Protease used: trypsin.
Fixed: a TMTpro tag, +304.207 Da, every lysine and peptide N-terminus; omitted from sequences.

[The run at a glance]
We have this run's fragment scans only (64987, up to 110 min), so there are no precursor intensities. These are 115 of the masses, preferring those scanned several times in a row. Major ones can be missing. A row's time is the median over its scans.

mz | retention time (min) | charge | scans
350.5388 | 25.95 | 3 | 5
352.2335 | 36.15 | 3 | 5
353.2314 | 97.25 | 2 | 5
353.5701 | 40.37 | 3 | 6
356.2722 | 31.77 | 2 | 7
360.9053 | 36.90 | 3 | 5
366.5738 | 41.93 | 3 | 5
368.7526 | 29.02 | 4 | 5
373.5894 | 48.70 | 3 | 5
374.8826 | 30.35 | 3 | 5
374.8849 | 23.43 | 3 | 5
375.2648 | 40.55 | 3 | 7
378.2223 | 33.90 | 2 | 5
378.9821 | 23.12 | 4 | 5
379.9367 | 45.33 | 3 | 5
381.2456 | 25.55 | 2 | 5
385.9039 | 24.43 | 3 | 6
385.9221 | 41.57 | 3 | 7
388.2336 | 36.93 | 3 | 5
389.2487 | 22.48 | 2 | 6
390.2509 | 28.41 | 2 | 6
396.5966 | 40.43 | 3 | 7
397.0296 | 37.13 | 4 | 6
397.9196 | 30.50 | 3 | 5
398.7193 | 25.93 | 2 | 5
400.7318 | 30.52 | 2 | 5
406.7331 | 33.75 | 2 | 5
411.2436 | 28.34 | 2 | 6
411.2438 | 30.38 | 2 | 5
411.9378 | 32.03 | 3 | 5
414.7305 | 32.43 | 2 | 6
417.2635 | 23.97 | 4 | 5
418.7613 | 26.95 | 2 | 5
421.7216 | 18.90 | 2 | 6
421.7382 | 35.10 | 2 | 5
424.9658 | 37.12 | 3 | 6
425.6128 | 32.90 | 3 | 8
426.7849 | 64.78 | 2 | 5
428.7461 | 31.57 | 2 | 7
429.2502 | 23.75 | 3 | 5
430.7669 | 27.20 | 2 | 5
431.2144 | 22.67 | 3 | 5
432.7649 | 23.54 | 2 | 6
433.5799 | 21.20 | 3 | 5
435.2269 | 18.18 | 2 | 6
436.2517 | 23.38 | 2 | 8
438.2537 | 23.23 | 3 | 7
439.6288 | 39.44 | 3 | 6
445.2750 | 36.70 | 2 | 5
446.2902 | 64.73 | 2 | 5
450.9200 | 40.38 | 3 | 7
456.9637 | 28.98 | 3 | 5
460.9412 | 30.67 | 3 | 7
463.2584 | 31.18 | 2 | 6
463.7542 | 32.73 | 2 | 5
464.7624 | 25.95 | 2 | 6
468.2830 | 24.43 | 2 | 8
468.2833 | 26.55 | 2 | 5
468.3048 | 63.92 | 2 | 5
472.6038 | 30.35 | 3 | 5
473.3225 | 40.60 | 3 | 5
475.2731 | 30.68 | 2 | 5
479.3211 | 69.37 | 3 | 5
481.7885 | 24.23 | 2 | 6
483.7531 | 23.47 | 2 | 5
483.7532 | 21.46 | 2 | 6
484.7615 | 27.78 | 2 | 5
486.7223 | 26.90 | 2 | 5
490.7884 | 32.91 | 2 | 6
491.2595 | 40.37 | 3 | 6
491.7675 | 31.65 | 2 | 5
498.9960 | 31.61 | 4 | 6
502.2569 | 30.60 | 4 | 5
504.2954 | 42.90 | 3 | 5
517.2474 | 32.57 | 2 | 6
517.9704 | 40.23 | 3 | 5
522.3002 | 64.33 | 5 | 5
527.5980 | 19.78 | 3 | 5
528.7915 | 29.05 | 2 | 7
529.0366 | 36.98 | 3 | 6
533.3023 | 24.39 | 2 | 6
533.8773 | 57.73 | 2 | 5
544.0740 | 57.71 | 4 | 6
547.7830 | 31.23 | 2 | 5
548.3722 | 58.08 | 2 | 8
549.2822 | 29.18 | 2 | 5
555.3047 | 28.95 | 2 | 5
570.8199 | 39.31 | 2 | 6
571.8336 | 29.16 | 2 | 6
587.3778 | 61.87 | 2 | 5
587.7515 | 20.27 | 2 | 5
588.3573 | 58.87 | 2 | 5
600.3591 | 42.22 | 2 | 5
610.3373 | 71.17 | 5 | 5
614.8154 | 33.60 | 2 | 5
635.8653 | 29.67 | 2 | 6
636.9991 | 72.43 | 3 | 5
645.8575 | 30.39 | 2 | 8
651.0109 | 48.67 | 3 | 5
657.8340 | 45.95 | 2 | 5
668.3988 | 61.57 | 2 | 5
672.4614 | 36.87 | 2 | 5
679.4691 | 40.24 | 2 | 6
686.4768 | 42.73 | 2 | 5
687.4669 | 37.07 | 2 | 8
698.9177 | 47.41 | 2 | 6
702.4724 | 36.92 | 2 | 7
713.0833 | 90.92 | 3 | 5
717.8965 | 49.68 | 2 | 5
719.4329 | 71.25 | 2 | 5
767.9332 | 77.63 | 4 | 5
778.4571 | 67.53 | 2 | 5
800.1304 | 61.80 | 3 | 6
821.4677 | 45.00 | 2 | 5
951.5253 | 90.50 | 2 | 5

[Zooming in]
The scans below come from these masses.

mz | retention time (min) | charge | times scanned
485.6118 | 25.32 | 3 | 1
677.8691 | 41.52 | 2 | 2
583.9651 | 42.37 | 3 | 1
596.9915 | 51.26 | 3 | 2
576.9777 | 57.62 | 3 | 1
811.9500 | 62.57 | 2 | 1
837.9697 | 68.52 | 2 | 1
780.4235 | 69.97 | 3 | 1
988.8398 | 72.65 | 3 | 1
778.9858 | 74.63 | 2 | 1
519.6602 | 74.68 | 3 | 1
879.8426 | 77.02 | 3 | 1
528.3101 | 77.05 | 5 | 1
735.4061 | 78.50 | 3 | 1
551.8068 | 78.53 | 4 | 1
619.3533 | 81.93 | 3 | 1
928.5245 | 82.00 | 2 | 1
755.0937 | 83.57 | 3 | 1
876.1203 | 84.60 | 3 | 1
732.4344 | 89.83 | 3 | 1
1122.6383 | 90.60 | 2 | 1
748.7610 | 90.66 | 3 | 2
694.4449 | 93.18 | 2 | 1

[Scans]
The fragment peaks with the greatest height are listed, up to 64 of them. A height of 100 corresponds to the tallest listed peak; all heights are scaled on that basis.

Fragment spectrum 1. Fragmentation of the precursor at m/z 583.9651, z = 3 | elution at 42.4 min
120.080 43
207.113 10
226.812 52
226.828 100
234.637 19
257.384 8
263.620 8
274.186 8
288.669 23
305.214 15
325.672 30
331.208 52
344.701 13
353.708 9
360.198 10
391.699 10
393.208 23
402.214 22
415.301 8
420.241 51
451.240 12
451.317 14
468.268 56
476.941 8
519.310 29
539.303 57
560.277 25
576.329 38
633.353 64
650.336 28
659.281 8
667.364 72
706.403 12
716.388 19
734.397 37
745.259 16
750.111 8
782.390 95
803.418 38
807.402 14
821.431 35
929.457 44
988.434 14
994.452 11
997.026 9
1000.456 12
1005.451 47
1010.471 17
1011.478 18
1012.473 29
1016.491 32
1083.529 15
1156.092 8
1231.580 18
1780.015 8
Ranked matches: {"DVGGTSFDQAHGVR": "confident, 99%"}
Fragment ions: 120.080 [immonium F], 234.637 [y4++], 274.186 [y2], 305.214 [cleaved tag], 325.672 [y6-NH3++], 331.208 [y3], 391.699 [y7++], 420.241 [b1], 451.240 [y4-NH3], 468.268 [y4], 519.310 [b2], 539.303 [y5], 576.329 [b3], 633.353 [b4], 650.336 [y6-NH3], 667.364 [y6], 706.403 [a5], 716.388 [b5-H2O], 734.397 [b5], 782.390 [y7], 803.418 [b6-H2O], 821.431 [b6], 929.457 [y8], 1016.491 [y9], 1083.529 [b8], 1231.580 [y12]

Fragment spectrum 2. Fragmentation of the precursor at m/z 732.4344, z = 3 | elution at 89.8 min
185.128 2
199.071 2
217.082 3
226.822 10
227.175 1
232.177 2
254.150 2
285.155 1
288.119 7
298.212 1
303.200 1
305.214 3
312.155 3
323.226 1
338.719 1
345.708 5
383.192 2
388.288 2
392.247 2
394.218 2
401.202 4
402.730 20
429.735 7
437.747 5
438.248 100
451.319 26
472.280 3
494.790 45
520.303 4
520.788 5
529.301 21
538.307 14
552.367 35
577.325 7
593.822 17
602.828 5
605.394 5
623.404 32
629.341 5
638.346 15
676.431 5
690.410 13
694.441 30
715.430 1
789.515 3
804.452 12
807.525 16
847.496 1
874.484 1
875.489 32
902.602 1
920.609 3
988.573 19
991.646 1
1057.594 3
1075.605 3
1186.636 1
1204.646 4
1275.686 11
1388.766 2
Ranked matches: {"SQGLNALSEAIIAATK": "confident, 99%"}
Fragment ions: 185.128 [internal AL], 199.071 [internal SE-H2O], 217.082 [internal SE], 227.175 [internal II], 285.155 [internal GLN], 288.119 [internal SEA], 298.212 [internal AII], 303.200 [y3-H2O++], 305.214 [cleaved tag], 338.719 [y4-H2O++], 392.247 [b1], 401.202 [internal ALSE], 451.319 [y1], 520.303 [b2], 552.367 [y2], 577.325 [b3], 605.394 [y3-H2O], 623.404 [y3], 676.431 [y4-H2O], 690.410 [b4], 694.441 [y4], 789.515 [y5-H2O], 804.452 [b5], 807.525 [y5], 847.496 [a6], 875.489 [b6], 902.602 [y6-H2O], 920.609 [y6], 988.573 [b7], 991.646 [y7], 1057.594 [b8-H2O], 1075.605 [b8], 1186.636 [b9-H2O], 1204.646 [b9], 1275.686 [b10], 1388.766 [b11]

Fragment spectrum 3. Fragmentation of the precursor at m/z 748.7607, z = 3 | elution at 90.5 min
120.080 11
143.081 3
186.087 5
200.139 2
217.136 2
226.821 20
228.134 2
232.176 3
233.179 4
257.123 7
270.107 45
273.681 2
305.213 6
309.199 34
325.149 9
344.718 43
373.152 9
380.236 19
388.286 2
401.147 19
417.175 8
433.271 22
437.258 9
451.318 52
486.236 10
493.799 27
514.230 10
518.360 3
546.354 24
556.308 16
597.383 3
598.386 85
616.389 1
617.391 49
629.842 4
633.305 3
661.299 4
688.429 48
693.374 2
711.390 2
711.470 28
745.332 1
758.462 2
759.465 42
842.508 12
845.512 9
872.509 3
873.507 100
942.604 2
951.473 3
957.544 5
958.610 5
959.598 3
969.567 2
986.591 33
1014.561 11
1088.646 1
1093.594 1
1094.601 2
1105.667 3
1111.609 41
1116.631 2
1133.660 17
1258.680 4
Ranked matches: {"QLAAANIFPGDMLFK": "confident, 99%"}
Fragment ions: 120.080 [immonium F], 143.081 [internal AA], 186.087 [internal AN], 200.139 [internal NI-CO], 228.134 [internal NI], 257.123 [internal AAN], 270.107 [internal PGD], 305.213 [cleaved tag], 401.147 [internal PGDM], 417.175 [internal FPGD], 433.271 [b1], 451.318 [y1], 514.230 [internal PGDML], 518.360 [a2], 546.354 [b2], 556.308 [y7++], 598.386 [y2], 617.391 [b3], 629.842 [y8++], 661.299 [internal PGDMLF], 688.429 [b4], 711.470 [y3], 759.465 [b5], 842.508 [y4], 845.512 [a6], 873.507 [b6], 957.544 [y5], 969.567 [b7-NH3], 986.591 [b7], 1014.561 [y6], 1093.594 [y7-H2O], 1094.601 [y7-H2O isotope], 1105.667 [a8], 1111.609 [y7], 1116.631 [b8-NH3], 1133.660 [b8], 1258.680 [y8]

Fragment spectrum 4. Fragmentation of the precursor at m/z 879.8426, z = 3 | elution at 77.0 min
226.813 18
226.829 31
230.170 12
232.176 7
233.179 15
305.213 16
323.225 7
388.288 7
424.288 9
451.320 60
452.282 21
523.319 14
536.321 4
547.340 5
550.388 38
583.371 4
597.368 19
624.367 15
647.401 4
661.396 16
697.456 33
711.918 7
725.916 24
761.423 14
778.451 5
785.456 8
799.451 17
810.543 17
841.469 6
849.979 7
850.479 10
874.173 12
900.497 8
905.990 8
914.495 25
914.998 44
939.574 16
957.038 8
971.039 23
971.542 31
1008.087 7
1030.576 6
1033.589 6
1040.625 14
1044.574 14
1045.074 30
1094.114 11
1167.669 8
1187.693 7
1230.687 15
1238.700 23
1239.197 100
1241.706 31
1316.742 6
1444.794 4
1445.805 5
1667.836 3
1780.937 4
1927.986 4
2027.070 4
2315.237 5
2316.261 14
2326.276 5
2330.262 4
Ranked matches: {"FATHKQEFTELFVK": "confident, 99%"}
Fragment ions: 305.213 [cleaved tag], 424.288 [a1], 451.320 [y1], 452.282 [b1], 523.319 [b2], 550.388 [y2], 597.368 [b5++], 624.367 [b3], 661.396 [b6++], 697.456 [y3], 725.916 [b7++], 761.423 [b4], 799.451 [b8++], 810.543 [y4], 841.469 [b9-NH3++], 849.979 [b9++], 850.479 [b9++ isotope], 874.173 [prec-NH3+++], 905.990 [b10-NH3++], 914.495 [b10++], 914.998 [b10++ isotope], 939.574 [y5], 971.039 [b11++], 971.542 [b11++ isotope], 1040.625 [y6], 1044.574 [b12++], 1045.074 [b12++ isotope], 1094.114 [b13++], 1187.693 [y7], 1316.742 [y8], 1444.794 [y9], 1445.805 [y9 isotope]

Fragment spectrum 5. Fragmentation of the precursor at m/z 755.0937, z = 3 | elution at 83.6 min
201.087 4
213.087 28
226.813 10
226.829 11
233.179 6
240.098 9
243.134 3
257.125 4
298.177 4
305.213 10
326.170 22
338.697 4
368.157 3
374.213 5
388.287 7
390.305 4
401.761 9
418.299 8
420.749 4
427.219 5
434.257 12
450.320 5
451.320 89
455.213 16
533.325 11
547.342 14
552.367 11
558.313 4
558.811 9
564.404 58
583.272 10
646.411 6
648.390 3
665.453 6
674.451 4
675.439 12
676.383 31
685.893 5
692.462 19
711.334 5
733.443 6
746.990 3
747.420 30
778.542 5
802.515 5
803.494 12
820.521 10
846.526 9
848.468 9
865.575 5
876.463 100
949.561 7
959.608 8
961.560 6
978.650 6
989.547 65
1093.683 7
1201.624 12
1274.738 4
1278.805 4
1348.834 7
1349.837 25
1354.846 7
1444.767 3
Ranked matches: {"ELEAELPDLEQQLK": "confident, 99%"}
Fragment ions: 201.087 [internal EA], 213.087 [internal PD], 243.134 [internal LE], 257.125 [internal QQ], 305.213 [cleaved tag], 326.170 [internal LPD], 434.257 [b1], 451.320 [y1], 455.213 [internal ELPD], 547.342 [b2], 564.404 [y2], 583.272 [internal PDLEQ], 648.390 [a3], 674.451 [y3-H2O], 675.439 [y3-NH3], 676.383 [b3], 685.893 [y9-NH3++], 692.462 [y3], 711.334 [internal PDLEQQ], 747.420 [b4], 802.515 [y4-H2O], 803.494 [y4-NH3], 820.521 [y4], 848.468 [a5], 876.463 [b5], 949.561 [y5], 989.547 [b6], 1201.624 [b8], 1274.738 [y8]

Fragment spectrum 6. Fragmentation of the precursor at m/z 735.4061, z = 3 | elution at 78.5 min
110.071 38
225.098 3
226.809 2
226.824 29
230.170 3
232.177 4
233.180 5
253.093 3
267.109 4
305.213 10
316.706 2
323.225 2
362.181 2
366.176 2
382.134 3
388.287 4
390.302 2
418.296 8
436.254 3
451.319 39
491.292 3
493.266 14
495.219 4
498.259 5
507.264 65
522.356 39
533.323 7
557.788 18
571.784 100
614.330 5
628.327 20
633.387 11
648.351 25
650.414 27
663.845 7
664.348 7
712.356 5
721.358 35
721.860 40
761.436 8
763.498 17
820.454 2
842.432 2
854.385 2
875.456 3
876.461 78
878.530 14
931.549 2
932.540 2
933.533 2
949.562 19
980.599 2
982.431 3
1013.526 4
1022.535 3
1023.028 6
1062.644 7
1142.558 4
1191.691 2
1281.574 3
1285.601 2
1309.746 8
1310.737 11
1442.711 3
Ranked matches: {"IDDIDHEIADLQAK": "confident, 99%"}
Fragment ions: 110.071 [immonium H], 225.098 [internal DH-CO], 253.093 [internal DH], 267.109 [internal HE], 305.213 [cleaved tag], 366.176 [internal IDH], 382.134 [internal DHE], 390.302 [a1], 418.296 [b1], 451.319 [y1], 495.219 [internal IDHE], 498.259 [b6-H2O++], 507.264 [b6++], 522.356 [y2], 533.323 [b2], 571.784 [b7++], 628.327 [b8++], 633.387 [y3-NH3], 648.351 [b3], 650.414 [y3], 663.845 [b9++], 664.348 [b9++ isotope], 712.356 [b10-H2O++], 721.358 [b10++], 721.860 [b10++ isotope], 761.436 [b4], 763.498 [y4], 876.461 [b5], 878.530 [y5], 931.549 [y6-H2O], 932.540 [y6-NH3], 949.562 [y6], 1013.526 [b6], 1062.644 [y7], 1142.558 [b7], 1191.691 [y8], 1310.737 [y9-H2O]

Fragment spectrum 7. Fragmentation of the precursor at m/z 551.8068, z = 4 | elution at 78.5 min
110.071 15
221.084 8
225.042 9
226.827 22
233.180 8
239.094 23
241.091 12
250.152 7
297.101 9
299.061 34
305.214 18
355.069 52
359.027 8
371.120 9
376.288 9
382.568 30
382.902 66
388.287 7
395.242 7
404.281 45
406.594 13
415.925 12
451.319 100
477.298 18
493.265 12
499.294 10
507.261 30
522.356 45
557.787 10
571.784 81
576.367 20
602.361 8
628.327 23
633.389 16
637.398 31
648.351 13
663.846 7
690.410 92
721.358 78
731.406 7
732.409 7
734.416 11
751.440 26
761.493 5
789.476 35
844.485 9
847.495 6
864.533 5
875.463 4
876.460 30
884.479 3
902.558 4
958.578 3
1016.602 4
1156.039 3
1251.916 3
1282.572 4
The same neutral mass as scan 6, in a different charge state and at about the same time. Shared peaks include scan 6's b5, b6++, b7++, b8++, b9++, b10++, y1 and y2.
Ranked matches: {"IDDIDHEIADLQAK": "confident, 99%"}
Fragment ions: 110.071 [immonium H], 305.214 [cleaved tag], 451.319 [y1], 507.261 [b6++], 522.356 [y2], 571.784 [b7++], 628.327 [b8++], 633.389 [y3-NH3], 648.351 [b3], 663.846 [b9++], 721.358 [b10++], 876.460 [b5]
Apparently also in the isolation window: ATVNVLNWK, charge 3, m/z 551.67; its peaks: 477.298 [b2], 576.367 [b3], 637.398 [y2], 690.410 [b4], 751.440 [y3], 789.476 [b5], 902.558 [b6], 1016.602 [b7]

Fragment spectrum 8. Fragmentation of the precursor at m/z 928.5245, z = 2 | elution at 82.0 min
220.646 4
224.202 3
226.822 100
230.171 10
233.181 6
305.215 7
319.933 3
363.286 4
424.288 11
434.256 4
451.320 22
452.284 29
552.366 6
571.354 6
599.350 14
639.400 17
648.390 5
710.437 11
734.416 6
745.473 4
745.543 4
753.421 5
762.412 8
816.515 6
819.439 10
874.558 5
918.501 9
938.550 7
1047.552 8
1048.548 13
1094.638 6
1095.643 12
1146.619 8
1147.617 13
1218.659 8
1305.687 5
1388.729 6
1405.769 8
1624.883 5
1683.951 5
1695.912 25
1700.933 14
Ranked matches: {"FFYGVEVASTK": "confident, 99%"}
Fragment ions: 305.215 [cleaved tag], 424.288 [a1], 451.320 [y1], 452.284 [b1], 552.366 [y2], 571.354 [a2], 599.350 [b2], 639.400 [y3], 710.437 [y4], 734.416 [a3], 762.412 [b3], 819.439 [b4], 918.501 [b5], 938.550 [y6], 1047.552 [b6], 1094.638 [y8], 1146.619 [b7]

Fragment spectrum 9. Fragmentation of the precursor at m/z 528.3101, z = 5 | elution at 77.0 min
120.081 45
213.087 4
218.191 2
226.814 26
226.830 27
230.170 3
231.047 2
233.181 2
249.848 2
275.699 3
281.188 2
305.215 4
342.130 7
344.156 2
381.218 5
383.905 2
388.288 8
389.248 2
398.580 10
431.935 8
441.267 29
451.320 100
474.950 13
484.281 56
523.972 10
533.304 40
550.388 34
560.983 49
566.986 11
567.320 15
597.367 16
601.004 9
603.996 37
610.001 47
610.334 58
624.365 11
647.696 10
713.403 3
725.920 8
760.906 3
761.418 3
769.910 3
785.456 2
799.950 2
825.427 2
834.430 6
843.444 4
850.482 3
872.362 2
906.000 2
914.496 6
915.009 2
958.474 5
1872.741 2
Same neutral mass as scan 4, at another charge and at about the same time. Shared peaks include scan 4's b3, b5++, b7++, b10++, y1 and y2.
Ranked matches: {"FATHKQEFTELFVK": "confident, 99%"}
Fragment ions: 120.081 [immonium F], 275.699 [y2++], 305.215 [cleaved tag], 381.218 [b4++], 398.580 [b5+++], 441.267 [b6+++], 451.320 [y1], 484.281 [b7+++], 533.304 [b8+++], 550.388 [y2], 566.986 [b9+++], 567.320 [b9+++ isotope], 597.367 [b5++], 610.001 [b10+++], 610.334 [b10+++ isotope], 624.365 [b3], 647.696 [b11+++], 725.920 [b7++], 914.496 [b10++]

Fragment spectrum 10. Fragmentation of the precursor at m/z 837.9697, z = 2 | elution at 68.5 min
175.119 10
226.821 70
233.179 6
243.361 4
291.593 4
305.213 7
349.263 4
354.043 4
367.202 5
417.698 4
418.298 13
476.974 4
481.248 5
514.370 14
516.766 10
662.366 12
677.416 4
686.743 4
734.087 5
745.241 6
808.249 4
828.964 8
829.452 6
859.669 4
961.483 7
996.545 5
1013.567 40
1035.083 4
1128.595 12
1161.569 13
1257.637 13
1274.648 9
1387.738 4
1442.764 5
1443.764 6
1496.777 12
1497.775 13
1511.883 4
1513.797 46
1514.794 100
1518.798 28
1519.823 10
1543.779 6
Ranked matches: {"LEDNGQAELILR": "confident, 99%"}
Fragment ions: 175.119 [y1], 305.213 [cleaved tag], 418.298 [b1], 514.370 [y4], 662.366 [b3], 828.964 [prec-H2O++], 829.452 [prec-NH3++], 961.483 [b6], 996.545 [y9-NH3], 1013.567 [y9], 1128.595 [y10], 1161.569 [b8], 1257.637 [y11], 1274.648 [b9], 1387.738 [b10]

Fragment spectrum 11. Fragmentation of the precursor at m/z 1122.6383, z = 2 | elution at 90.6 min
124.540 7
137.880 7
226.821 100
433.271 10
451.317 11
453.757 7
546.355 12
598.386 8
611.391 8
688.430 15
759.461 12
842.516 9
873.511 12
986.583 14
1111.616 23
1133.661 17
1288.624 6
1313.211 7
The same neutral mass as scan 3, at another charge and at about the same time. Shared peaks include that scan's b5, b6, b7, b8, y1, y2, y4 and y7.
Ranked matches: {"QLAAANIFPGDMLFK": "confident, 99%"}
Fragment ions: 433.271 [b1], 451.317 [y1], 546.355 [b2], 598.386 [y2], 688.430 [b4], 759.461 [b5], 842.516 [y4], 873.511 [b6], 986.583 [b7], 1111.616 [y7], 1133.661 [b8]

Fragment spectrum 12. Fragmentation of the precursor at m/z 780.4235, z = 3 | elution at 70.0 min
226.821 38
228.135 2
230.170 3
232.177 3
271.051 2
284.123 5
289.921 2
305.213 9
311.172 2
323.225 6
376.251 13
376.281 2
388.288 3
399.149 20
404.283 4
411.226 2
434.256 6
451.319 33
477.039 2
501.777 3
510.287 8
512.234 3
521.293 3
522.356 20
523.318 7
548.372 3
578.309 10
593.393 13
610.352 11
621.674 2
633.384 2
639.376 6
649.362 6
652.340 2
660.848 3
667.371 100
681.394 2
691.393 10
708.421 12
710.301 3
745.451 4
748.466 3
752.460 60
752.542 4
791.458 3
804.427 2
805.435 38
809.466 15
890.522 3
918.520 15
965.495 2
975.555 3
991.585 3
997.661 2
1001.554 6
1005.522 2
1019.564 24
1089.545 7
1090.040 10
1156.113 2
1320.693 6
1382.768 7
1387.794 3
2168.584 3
Ranked matches: {"ESGLNITPADDLTDAAK": "confident, 99%"}
Fragment ions: 284.123 [internal PAD], 305.213 [cleaved tag], 399.149 [internal PADD], 434.256 [b1], 451.319 [y1], 510.287 [y7-H2O++], 512.234 [internal PADDL], 521.293 [b2], 522.356 [y2], 578.309 [b3], 593.393 [y3], 652.340 [y10-NH3++], 660.848 [y10++], 691.393 [b4], 708.421 [y4], 791.458 [y5-H2O], 805.435 [b5], 809.466 [y5], 890.522 [a6], 918.520 [b6], 1001.554 [b7-H2O], 1019.564 [b7], 1320.693 [y10]

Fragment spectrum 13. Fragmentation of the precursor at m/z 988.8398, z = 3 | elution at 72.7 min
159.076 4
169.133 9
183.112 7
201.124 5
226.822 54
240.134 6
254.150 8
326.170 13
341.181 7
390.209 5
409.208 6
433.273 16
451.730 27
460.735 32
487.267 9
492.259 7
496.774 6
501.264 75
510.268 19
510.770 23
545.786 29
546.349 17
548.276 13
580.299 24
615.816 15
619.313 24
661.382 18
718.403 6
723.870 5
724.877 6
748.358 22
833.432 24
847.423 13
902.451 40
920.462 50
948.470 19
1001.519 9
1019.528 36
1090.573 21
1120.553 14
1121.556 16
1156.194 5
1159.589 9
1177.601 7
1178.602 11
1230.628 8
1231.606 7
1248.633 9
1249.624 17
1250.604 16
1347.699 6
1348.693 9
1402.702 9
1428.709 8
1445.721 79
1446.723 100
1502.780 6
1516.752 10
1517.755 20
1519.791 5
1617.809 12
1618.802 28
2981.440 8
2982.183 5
Ranked matches: {"QIDGDSVASAVTAPVETATVEAGTNTR": "confident, 99%"}
Fragment ions: 159.076 [internal AS], 183.112 [internal VT-H2O], 201.124 [internal VT], 326.170 [internal PVE], 390.209 [y3], 433.273 [b1], 546.349 [b2], 548.276 [y5], 619.313 [y6], 661.382 [b3], 718.403 [b4], 748.358 [y7], 833.432 [b5], 847.423 [y8], 902.451 [b6-H2O], 920.462 [b6], 948.470 [y9], 1001.519 [b7-H2O], 1019.528 [b7], 1090.573 [b8], 1120.553 [y11], 1121.556 [y11 isotope], 1159.589 [b9-H2O], 1177.601 [b9], 1230.628 [b10-H2O], 1231.606 [b10-NH3], 1248.633 [b10], 1347.699 [b11], 1348.693 [b11 isotope], 1428.709 [y14-NH3], 1445.721 [y14], 1446.723 [y14 isotope], 1502.780 [b13-NH3], 1516.752 [y15], 1519.791 [b13], 1617.809 [y16]

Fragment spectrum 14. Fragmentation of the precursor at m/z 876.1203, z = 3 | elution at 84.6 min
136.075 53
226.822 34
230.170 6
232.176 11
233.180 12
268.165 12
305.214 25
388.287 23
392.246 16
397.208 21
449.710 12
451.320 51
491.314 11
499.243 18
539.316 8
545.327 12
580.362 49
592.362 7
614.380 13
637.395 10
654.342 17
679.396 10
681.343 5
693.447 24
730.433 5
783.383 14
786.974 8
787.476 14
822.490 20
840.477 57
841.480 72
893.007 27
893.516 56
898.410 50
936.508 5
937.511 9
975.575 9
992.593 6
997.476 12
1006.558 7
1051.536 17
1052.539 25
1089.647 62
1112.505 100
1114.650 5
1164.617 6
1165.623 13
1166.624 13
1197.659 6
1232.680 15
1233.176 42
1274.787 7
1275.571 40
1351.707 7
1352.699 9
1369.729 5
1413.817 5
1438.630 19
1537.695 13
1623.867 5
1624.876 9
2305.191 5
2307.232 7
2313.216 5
Ranked matches: {"SFDEDVDYYVPVAEIEK": "confident, 99%"}
Fragment ions: 136.075 [immonium Y], 268.165 [internal PVA], 305.214 [cleaved tag], 392.246 [b1], 397.208 [internal PVAE], 451.320 [y1], 539.316 [b2], 545.327 [y7++], 580.362 [y2], 654.342 [b3], 693.447 [y3], 783.383 [b4], 822.490 [y4], 898.410 [b5], 975.575 [y6-NH3], 992.593 [y6], 997.476 [b6], 1089.647 [y7], 1112.505 [b7], 1275.571 [b8], 1438.630 [b9], 1537.695 [b10]
Apparently also in the isolation window: SVTSWADLWKPEYK, charge 3, m/z 874.83; its peaks: 491.314 [b2], 592.362 [b3], 614.380 [y2], 679.396 [b4], 840.477 [y4], 936.508 [b6], 1051.536 [b7], 1164.617 [b8]

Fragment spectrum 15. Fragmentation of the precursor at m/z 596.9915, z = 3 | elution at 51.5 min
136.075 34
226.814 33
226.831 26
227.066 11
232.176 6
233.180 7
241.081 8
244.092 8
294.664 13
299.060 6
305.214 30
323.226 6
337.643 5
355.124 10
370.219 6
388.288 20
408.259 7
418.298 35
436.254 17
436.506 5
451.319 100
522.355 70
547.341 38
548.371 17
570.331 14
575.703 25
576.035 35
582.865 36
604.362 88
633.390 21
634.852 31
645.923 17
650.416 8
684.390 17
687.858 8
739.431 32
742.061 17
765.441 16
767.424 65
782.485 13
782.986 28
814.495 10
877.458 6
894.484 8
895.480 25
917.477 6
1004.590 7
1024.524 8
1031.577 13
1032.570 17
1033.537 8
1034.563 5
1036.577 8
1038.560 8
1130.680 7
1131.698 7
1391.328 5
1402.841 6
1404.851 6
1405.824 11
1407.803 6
Ranked matches: {"LEGYQEDQAK": "confident, 99%"}
Fragment ions: 136.075 [immonium Y], 244.092 [internal DQ], 305.214 [cleaved tag], 418.298 [b1], 451.319 [y1], 522.355 [y2], 547.341 [b2], 604.362 [b3], 633.390 [y3-NH3], 650.416 [y3], 739.431 [a4], 765.441 [y4], 767.424 [b4], 894.484 [y5], 895.480 [b5], 1024.524 [b6]

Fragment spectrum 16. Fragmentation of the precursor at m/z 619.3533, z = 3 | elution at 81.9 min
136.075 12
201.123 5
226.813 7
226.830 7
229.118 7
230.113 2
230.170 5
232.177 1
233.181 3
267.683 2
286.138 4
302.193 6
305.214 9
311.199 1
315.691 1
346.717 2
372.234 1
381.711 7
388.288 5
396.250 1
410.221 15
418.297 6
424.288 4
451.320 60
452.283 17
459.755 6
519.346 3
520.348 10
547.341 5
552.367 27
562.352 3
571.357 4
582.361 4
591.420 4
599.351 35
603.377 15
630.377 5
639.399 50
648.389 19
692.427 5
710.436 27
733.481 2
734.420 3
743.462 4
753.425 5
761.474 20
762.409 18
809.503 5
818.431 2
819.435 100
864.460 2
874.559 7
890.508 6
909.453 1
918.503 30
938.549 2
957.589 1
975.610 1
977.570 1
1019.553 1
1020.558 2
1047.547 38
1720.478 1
Same neutral mass as scan 8, in a different charge state and at about the same time. Shared peaks include scan 8's b4, b5, b6, y1, y2, y3, y4 and y6.
Ranked matches: {"FFYGVEVASTK": "confident, 99%"}
Fragment ions: 136.075 [immonium Y], 201.123 [internal VE-CO], 229.118 [internal VE], 267.683 [y2-H2O++], 286.138 [internal GVE], 305.214 [cleaved tag], 311.199 [y3-H2O++], 346.717 [y4-H2O++], 396.250 [y5-H2O++], 424.288 [a1], 451.320 [y1], 452.283 [b1], 552.367 [y2], 571.357 [a2], 599.351 [b2], 639.399 [y3], 692.427 [y4-H2O], 710.436 [y4], 734.420 [a3], 762.409 [b3], 809.503 [y5], 819.435 [b4], 890.508 [a5], 918.503 [b5], 938.549 [y6], 1019.553 [a6], 1047.547 [b6]

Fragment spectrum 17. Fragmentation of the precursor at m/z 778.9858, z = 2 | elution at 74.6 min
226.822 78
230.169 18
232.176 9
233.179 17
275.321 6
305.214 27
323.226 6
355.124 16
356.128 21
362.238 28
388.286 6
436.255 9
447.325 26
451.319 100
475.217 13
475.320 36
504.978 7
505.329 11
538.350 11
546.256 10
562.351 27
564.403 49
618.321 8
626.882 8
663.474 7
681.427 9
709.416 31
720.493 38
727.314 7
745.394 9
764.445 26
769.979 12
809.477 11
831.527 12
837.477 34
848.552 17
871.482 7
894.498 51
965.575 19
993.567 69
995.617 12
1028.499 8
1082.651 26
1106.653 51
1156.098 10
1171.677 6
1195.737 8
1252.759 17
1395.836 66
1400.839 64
Ranked matches: {"GISFQGVIK": "confident, 99%"}
Fragment ions: 305.214 [cleaved tag], 362.238 [b1], 447.325 [a2], 451.319 [y1], 475.320 [b2], 562.351 [b3], 564.403 [y2], 663.474 [y3], 681.427 [a4], 709.416 [b4], 720.493 [y4], 769.979 [prec-H2O++], 831.527 [y5-NH3], 837.477 [b5], 848.552 [y5], 894.498 [b6], 965.575 [a7], 993.567 [b7], 995.617 [y6], 1082.651 [y7], 1106.653 [b8], 1195.737 [y8]

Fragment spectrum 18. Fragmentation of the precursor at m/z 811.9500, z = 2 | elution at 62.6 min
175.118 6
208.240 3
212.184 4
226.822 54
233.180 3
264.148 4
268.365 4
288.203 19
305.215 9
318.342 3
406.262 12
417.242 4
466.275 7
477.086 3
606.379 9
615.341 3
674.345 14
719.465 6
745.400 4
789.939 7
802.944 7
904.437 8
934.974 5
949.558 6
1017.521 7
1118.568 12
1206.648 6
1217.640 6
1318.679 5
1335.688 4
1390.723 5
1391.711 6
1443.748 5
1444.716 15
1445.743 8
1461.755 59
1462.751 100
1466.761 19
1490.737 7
Ranked matches: {"TVTLTEAGEELR": "confident, 99%"}
Fragment ions: 175.118 [y1], 288.203 [y2], 305.215 [cleaved tag], 406.262 [b1], 417.242 [y3], 606.379 [b3], 674.345 [y6], 719.465 [b4], 802.944 [prec-H2O++], 904.437 [y8], 949.558 [b6], 1017.521 [y9], 1118.568 [y10], 1206.648 [b9], 1217.640 [y11], 1335.688 [b10]

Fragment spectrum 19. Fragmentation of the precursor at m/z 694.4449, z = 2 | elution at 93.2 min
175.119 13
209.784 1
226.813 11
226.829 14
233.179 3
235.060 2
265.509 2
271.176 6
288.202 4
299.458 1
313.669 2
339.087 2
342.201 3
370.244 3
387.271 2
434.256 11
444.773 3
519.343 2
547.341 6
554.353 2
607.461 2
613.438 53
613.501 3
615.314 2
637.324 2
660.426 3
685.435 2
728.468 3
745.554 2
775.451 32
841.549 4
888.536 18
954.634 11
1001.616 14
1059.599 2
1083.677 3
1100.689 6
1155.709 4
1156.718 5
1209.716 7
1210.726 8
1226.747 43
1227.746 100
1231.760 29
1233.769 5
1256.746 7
Ranked matches: {"ELLDLLVLR": "confident, 99%"}
Fragment ions: 175.119 [y1], 271.176 [y2-NH3], 288.202 [y2], 342.201 [internal LLD], 370.244 [y3-NH3], 387.271 [y3], 434.256 [b1], 519.343 [a2], 547.341 [b2], 613.438 [y5], 660.426 [b3], 685.435 [prec-H2O++], 728.468 [y6], 775.451 [b4], 841.549 [y7], 888.536 [b5], 954.634 [y8], 1001.616 [b6], 1100.689 [b7]

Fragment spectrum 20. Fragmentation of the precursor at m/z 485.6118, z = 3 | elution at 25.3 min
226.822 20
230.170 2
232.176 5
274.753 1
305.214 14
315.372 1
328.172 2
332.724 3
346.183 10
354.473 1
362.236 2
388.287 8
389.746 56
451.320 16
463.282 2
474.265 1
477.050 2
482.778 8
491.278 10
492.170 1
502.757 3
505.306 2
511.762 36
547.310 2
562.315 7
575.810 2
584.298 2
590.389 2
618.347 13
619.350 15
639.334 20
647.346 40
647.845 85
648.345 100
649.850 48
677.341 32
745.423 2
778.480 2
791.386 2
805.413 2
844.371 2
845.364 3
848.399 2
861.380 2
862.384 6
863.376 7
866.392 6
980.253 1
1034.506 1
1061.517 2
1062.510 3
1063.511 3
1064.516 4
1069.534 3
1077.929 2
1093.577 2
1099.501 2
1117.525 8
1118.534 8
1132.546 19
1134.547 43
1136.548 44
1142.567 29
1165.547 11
Ranked matches: {"GEADNGRK": "confident, 99%"}
Fragment ions: 305.214 [cleaved tag], 332.724 [y3++], 362.236 [b1], 389.746 [y4++], 451.320 [y1], 463.282 [a2], 474.265 [y6-NH3++], 482.778 [y6++], 491.278 [b2], 502.757 [b7++], 562.315 [b3], 590.389 [y2-NH3], 677.341 [b4], 778.480 [y4], 791.386 [b5], 848.399 [b6]

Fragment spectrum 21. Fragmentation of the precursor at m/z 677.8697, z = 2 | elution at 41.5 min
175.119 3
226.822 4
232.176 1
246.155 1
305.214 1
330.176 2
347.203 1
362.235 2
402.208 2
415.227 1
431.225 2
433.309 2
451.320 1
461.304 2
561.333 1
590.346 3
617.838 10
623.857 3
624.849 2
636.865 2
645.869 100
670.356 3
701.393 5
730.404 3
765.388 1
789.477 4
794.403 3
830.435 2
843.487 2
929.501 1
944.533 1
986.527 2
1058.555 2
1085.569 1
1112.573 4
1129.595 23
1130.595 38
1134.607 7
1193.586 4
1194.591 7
Ranked matches: {"GVEGM(ox)ITTAR": "fairly confident, 90%"}
Fragment ions: 175.119 [y1], 246.155 [y2], 305.214 [cleaved tag], 330.176 [y3-NH3], 347.203 [y3], 362.235 [b1], 431.225 [y4-NH3], 433.309 [a2], 461.304 [b2], 561.333 [y5], 590.346 [b3], 645.869 [prec-CH4SO++], 701.393 [y7-CH4SO], 730.404 [b5-CH4SO], 765.388 [y7], 794.403 [b5], 830.435 [y8-CH4SO], 843.487 [b6-CH4SO], 929.501 [y9-CH4SO], 944.533 [b7-CH4SO]

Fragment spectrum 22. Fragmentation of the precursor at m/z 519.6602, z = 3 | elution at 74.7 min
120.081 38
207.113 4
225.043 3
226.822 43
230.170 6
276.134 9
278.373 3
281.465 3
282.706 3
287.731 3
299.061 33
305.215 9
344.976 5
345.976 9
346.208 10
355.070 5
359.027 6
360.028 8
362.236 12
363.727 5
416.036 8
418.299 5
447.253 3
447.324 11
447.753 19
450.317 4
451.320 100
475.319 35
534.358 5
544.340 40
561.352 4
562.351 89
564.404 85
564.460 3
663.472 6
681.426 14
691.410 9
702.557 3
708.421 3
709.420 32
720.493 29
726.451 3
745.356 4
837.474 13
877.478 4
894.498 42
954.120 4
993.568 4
Same neutral mass as scan 17, in a different charge state and at about the same time. The peaks in common include that scan's b4, b5, b6, b7, y1, y2, y3 and y4.
Ranked matches: {"GISFQGVIK": "confident, 99%"}
Fragment ions: 120.081 [immonium F], 276.134 [internal FQ], 282.706 [y2++], 305.215 [cleaved tag], 362.236 [b1], 447.324 [a2], 451.320 [y1], 475.319 [b2], 534.358 [a3], 544.340 [b3-H2O], 562.351 [b3], 564.404 [y2], 663.472 [y3], 681.426 [a4], 691.410 [b4-H2O], 709.420 [b4], 720.493 [y4], 837.474 [b5], 877.478 [b6-NH3], 894.498 [b6], 993.568 [b7]

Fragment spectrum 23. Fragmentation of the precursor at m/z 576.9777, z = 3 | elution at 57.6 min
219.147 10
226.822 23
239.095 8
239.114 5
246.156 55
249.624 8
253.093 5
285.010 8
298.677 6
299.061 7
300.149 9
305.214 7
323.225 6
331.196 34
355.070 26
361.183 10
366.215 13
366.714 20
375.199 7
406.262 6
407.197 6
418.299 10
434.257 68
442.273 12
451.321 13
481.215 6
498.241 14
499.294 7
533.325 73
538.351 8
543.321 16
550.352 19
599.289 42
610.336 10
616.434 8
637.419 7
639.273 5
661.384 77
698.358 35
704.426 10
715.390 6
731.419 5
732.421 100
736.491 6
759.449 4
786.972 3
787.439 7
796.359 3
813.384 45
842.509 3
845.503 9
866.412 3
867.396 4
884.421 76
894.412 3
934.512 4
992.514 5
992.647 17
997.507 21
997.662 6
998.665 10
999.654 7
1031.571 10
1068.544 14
Ranked matches: {"EVQALADVTHDAR": "confident, 99%"}
Fragment ions: 239.114 [internal TH], 246.156 [y2], 249.624 [y4++], 253.093 [internal HD], 300.149 [y5++], 305.214 [cleaved tag], 361.183 [y3], 406.262 [a1], 407.197 [y7++], 434.257 [b1], 481.215 [y4-NH3], 498.241 [y4], 533.325 [b2], 599.289 [y5], 661.384 [b3], 698.358 [y6], 704.426 [a4], 715.390 [b4-NH3], 732.421 [b4], 796.359 [y7-NH3], 813.384 [y7], 845.503 [b5], 866.412 [y8-H2O], 867.396 [y8-NH3], 884.421 [y8], 997.507 [y9], 1031.571 [b7], 1068.544 [y10]

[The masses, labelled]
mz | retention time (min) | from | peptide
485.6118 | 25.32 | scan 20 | GEADNGRK
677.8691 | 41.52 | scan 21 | GVEGM(ox)ITTAR
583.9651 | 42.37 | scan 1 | DVGGTSFDQAHGVR
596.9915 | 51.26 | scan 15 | LEGYQEDQAK
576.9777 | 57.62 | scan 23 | EVQALADVTHDAR
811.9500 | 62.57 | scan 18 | TVTLTEAGEELR
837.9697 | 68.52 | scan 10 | LEDNGQAELILR
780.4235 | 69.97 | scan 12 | ESGLNITPADDLTDAAK
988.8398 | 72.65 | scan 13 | QIDGDSVASAVTAPVETATVEAGTNTR
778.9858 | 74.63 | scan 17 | GISFQGVIK
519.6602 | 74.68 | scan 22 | GISFQGVIK
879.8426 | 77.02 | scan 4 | FATHKQEFTELFVK
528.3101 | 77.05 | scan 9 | FATHKQEFTELFVK
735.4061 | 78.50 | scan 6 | IDDIDHEIADLQAK
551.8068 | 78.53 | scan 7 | IDDIDHEIADLQAK
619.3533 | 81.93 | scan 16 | FFYGVEVASTK
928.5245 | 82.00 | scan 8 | FFYGVEVASTK
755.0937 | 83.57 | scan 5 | ELEAELPDLEQQLK
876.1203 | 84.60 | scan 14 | SFDEDVDYYVPVAEIEK
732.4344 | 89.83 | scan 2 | SQGLNALSEAIIAATK
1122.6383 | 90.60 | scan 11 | QLAAANIFPGDMLFK
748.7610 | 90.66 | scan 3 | QLAAANIFPGDMLFK
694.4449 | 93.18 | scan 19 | ELLDLLVLR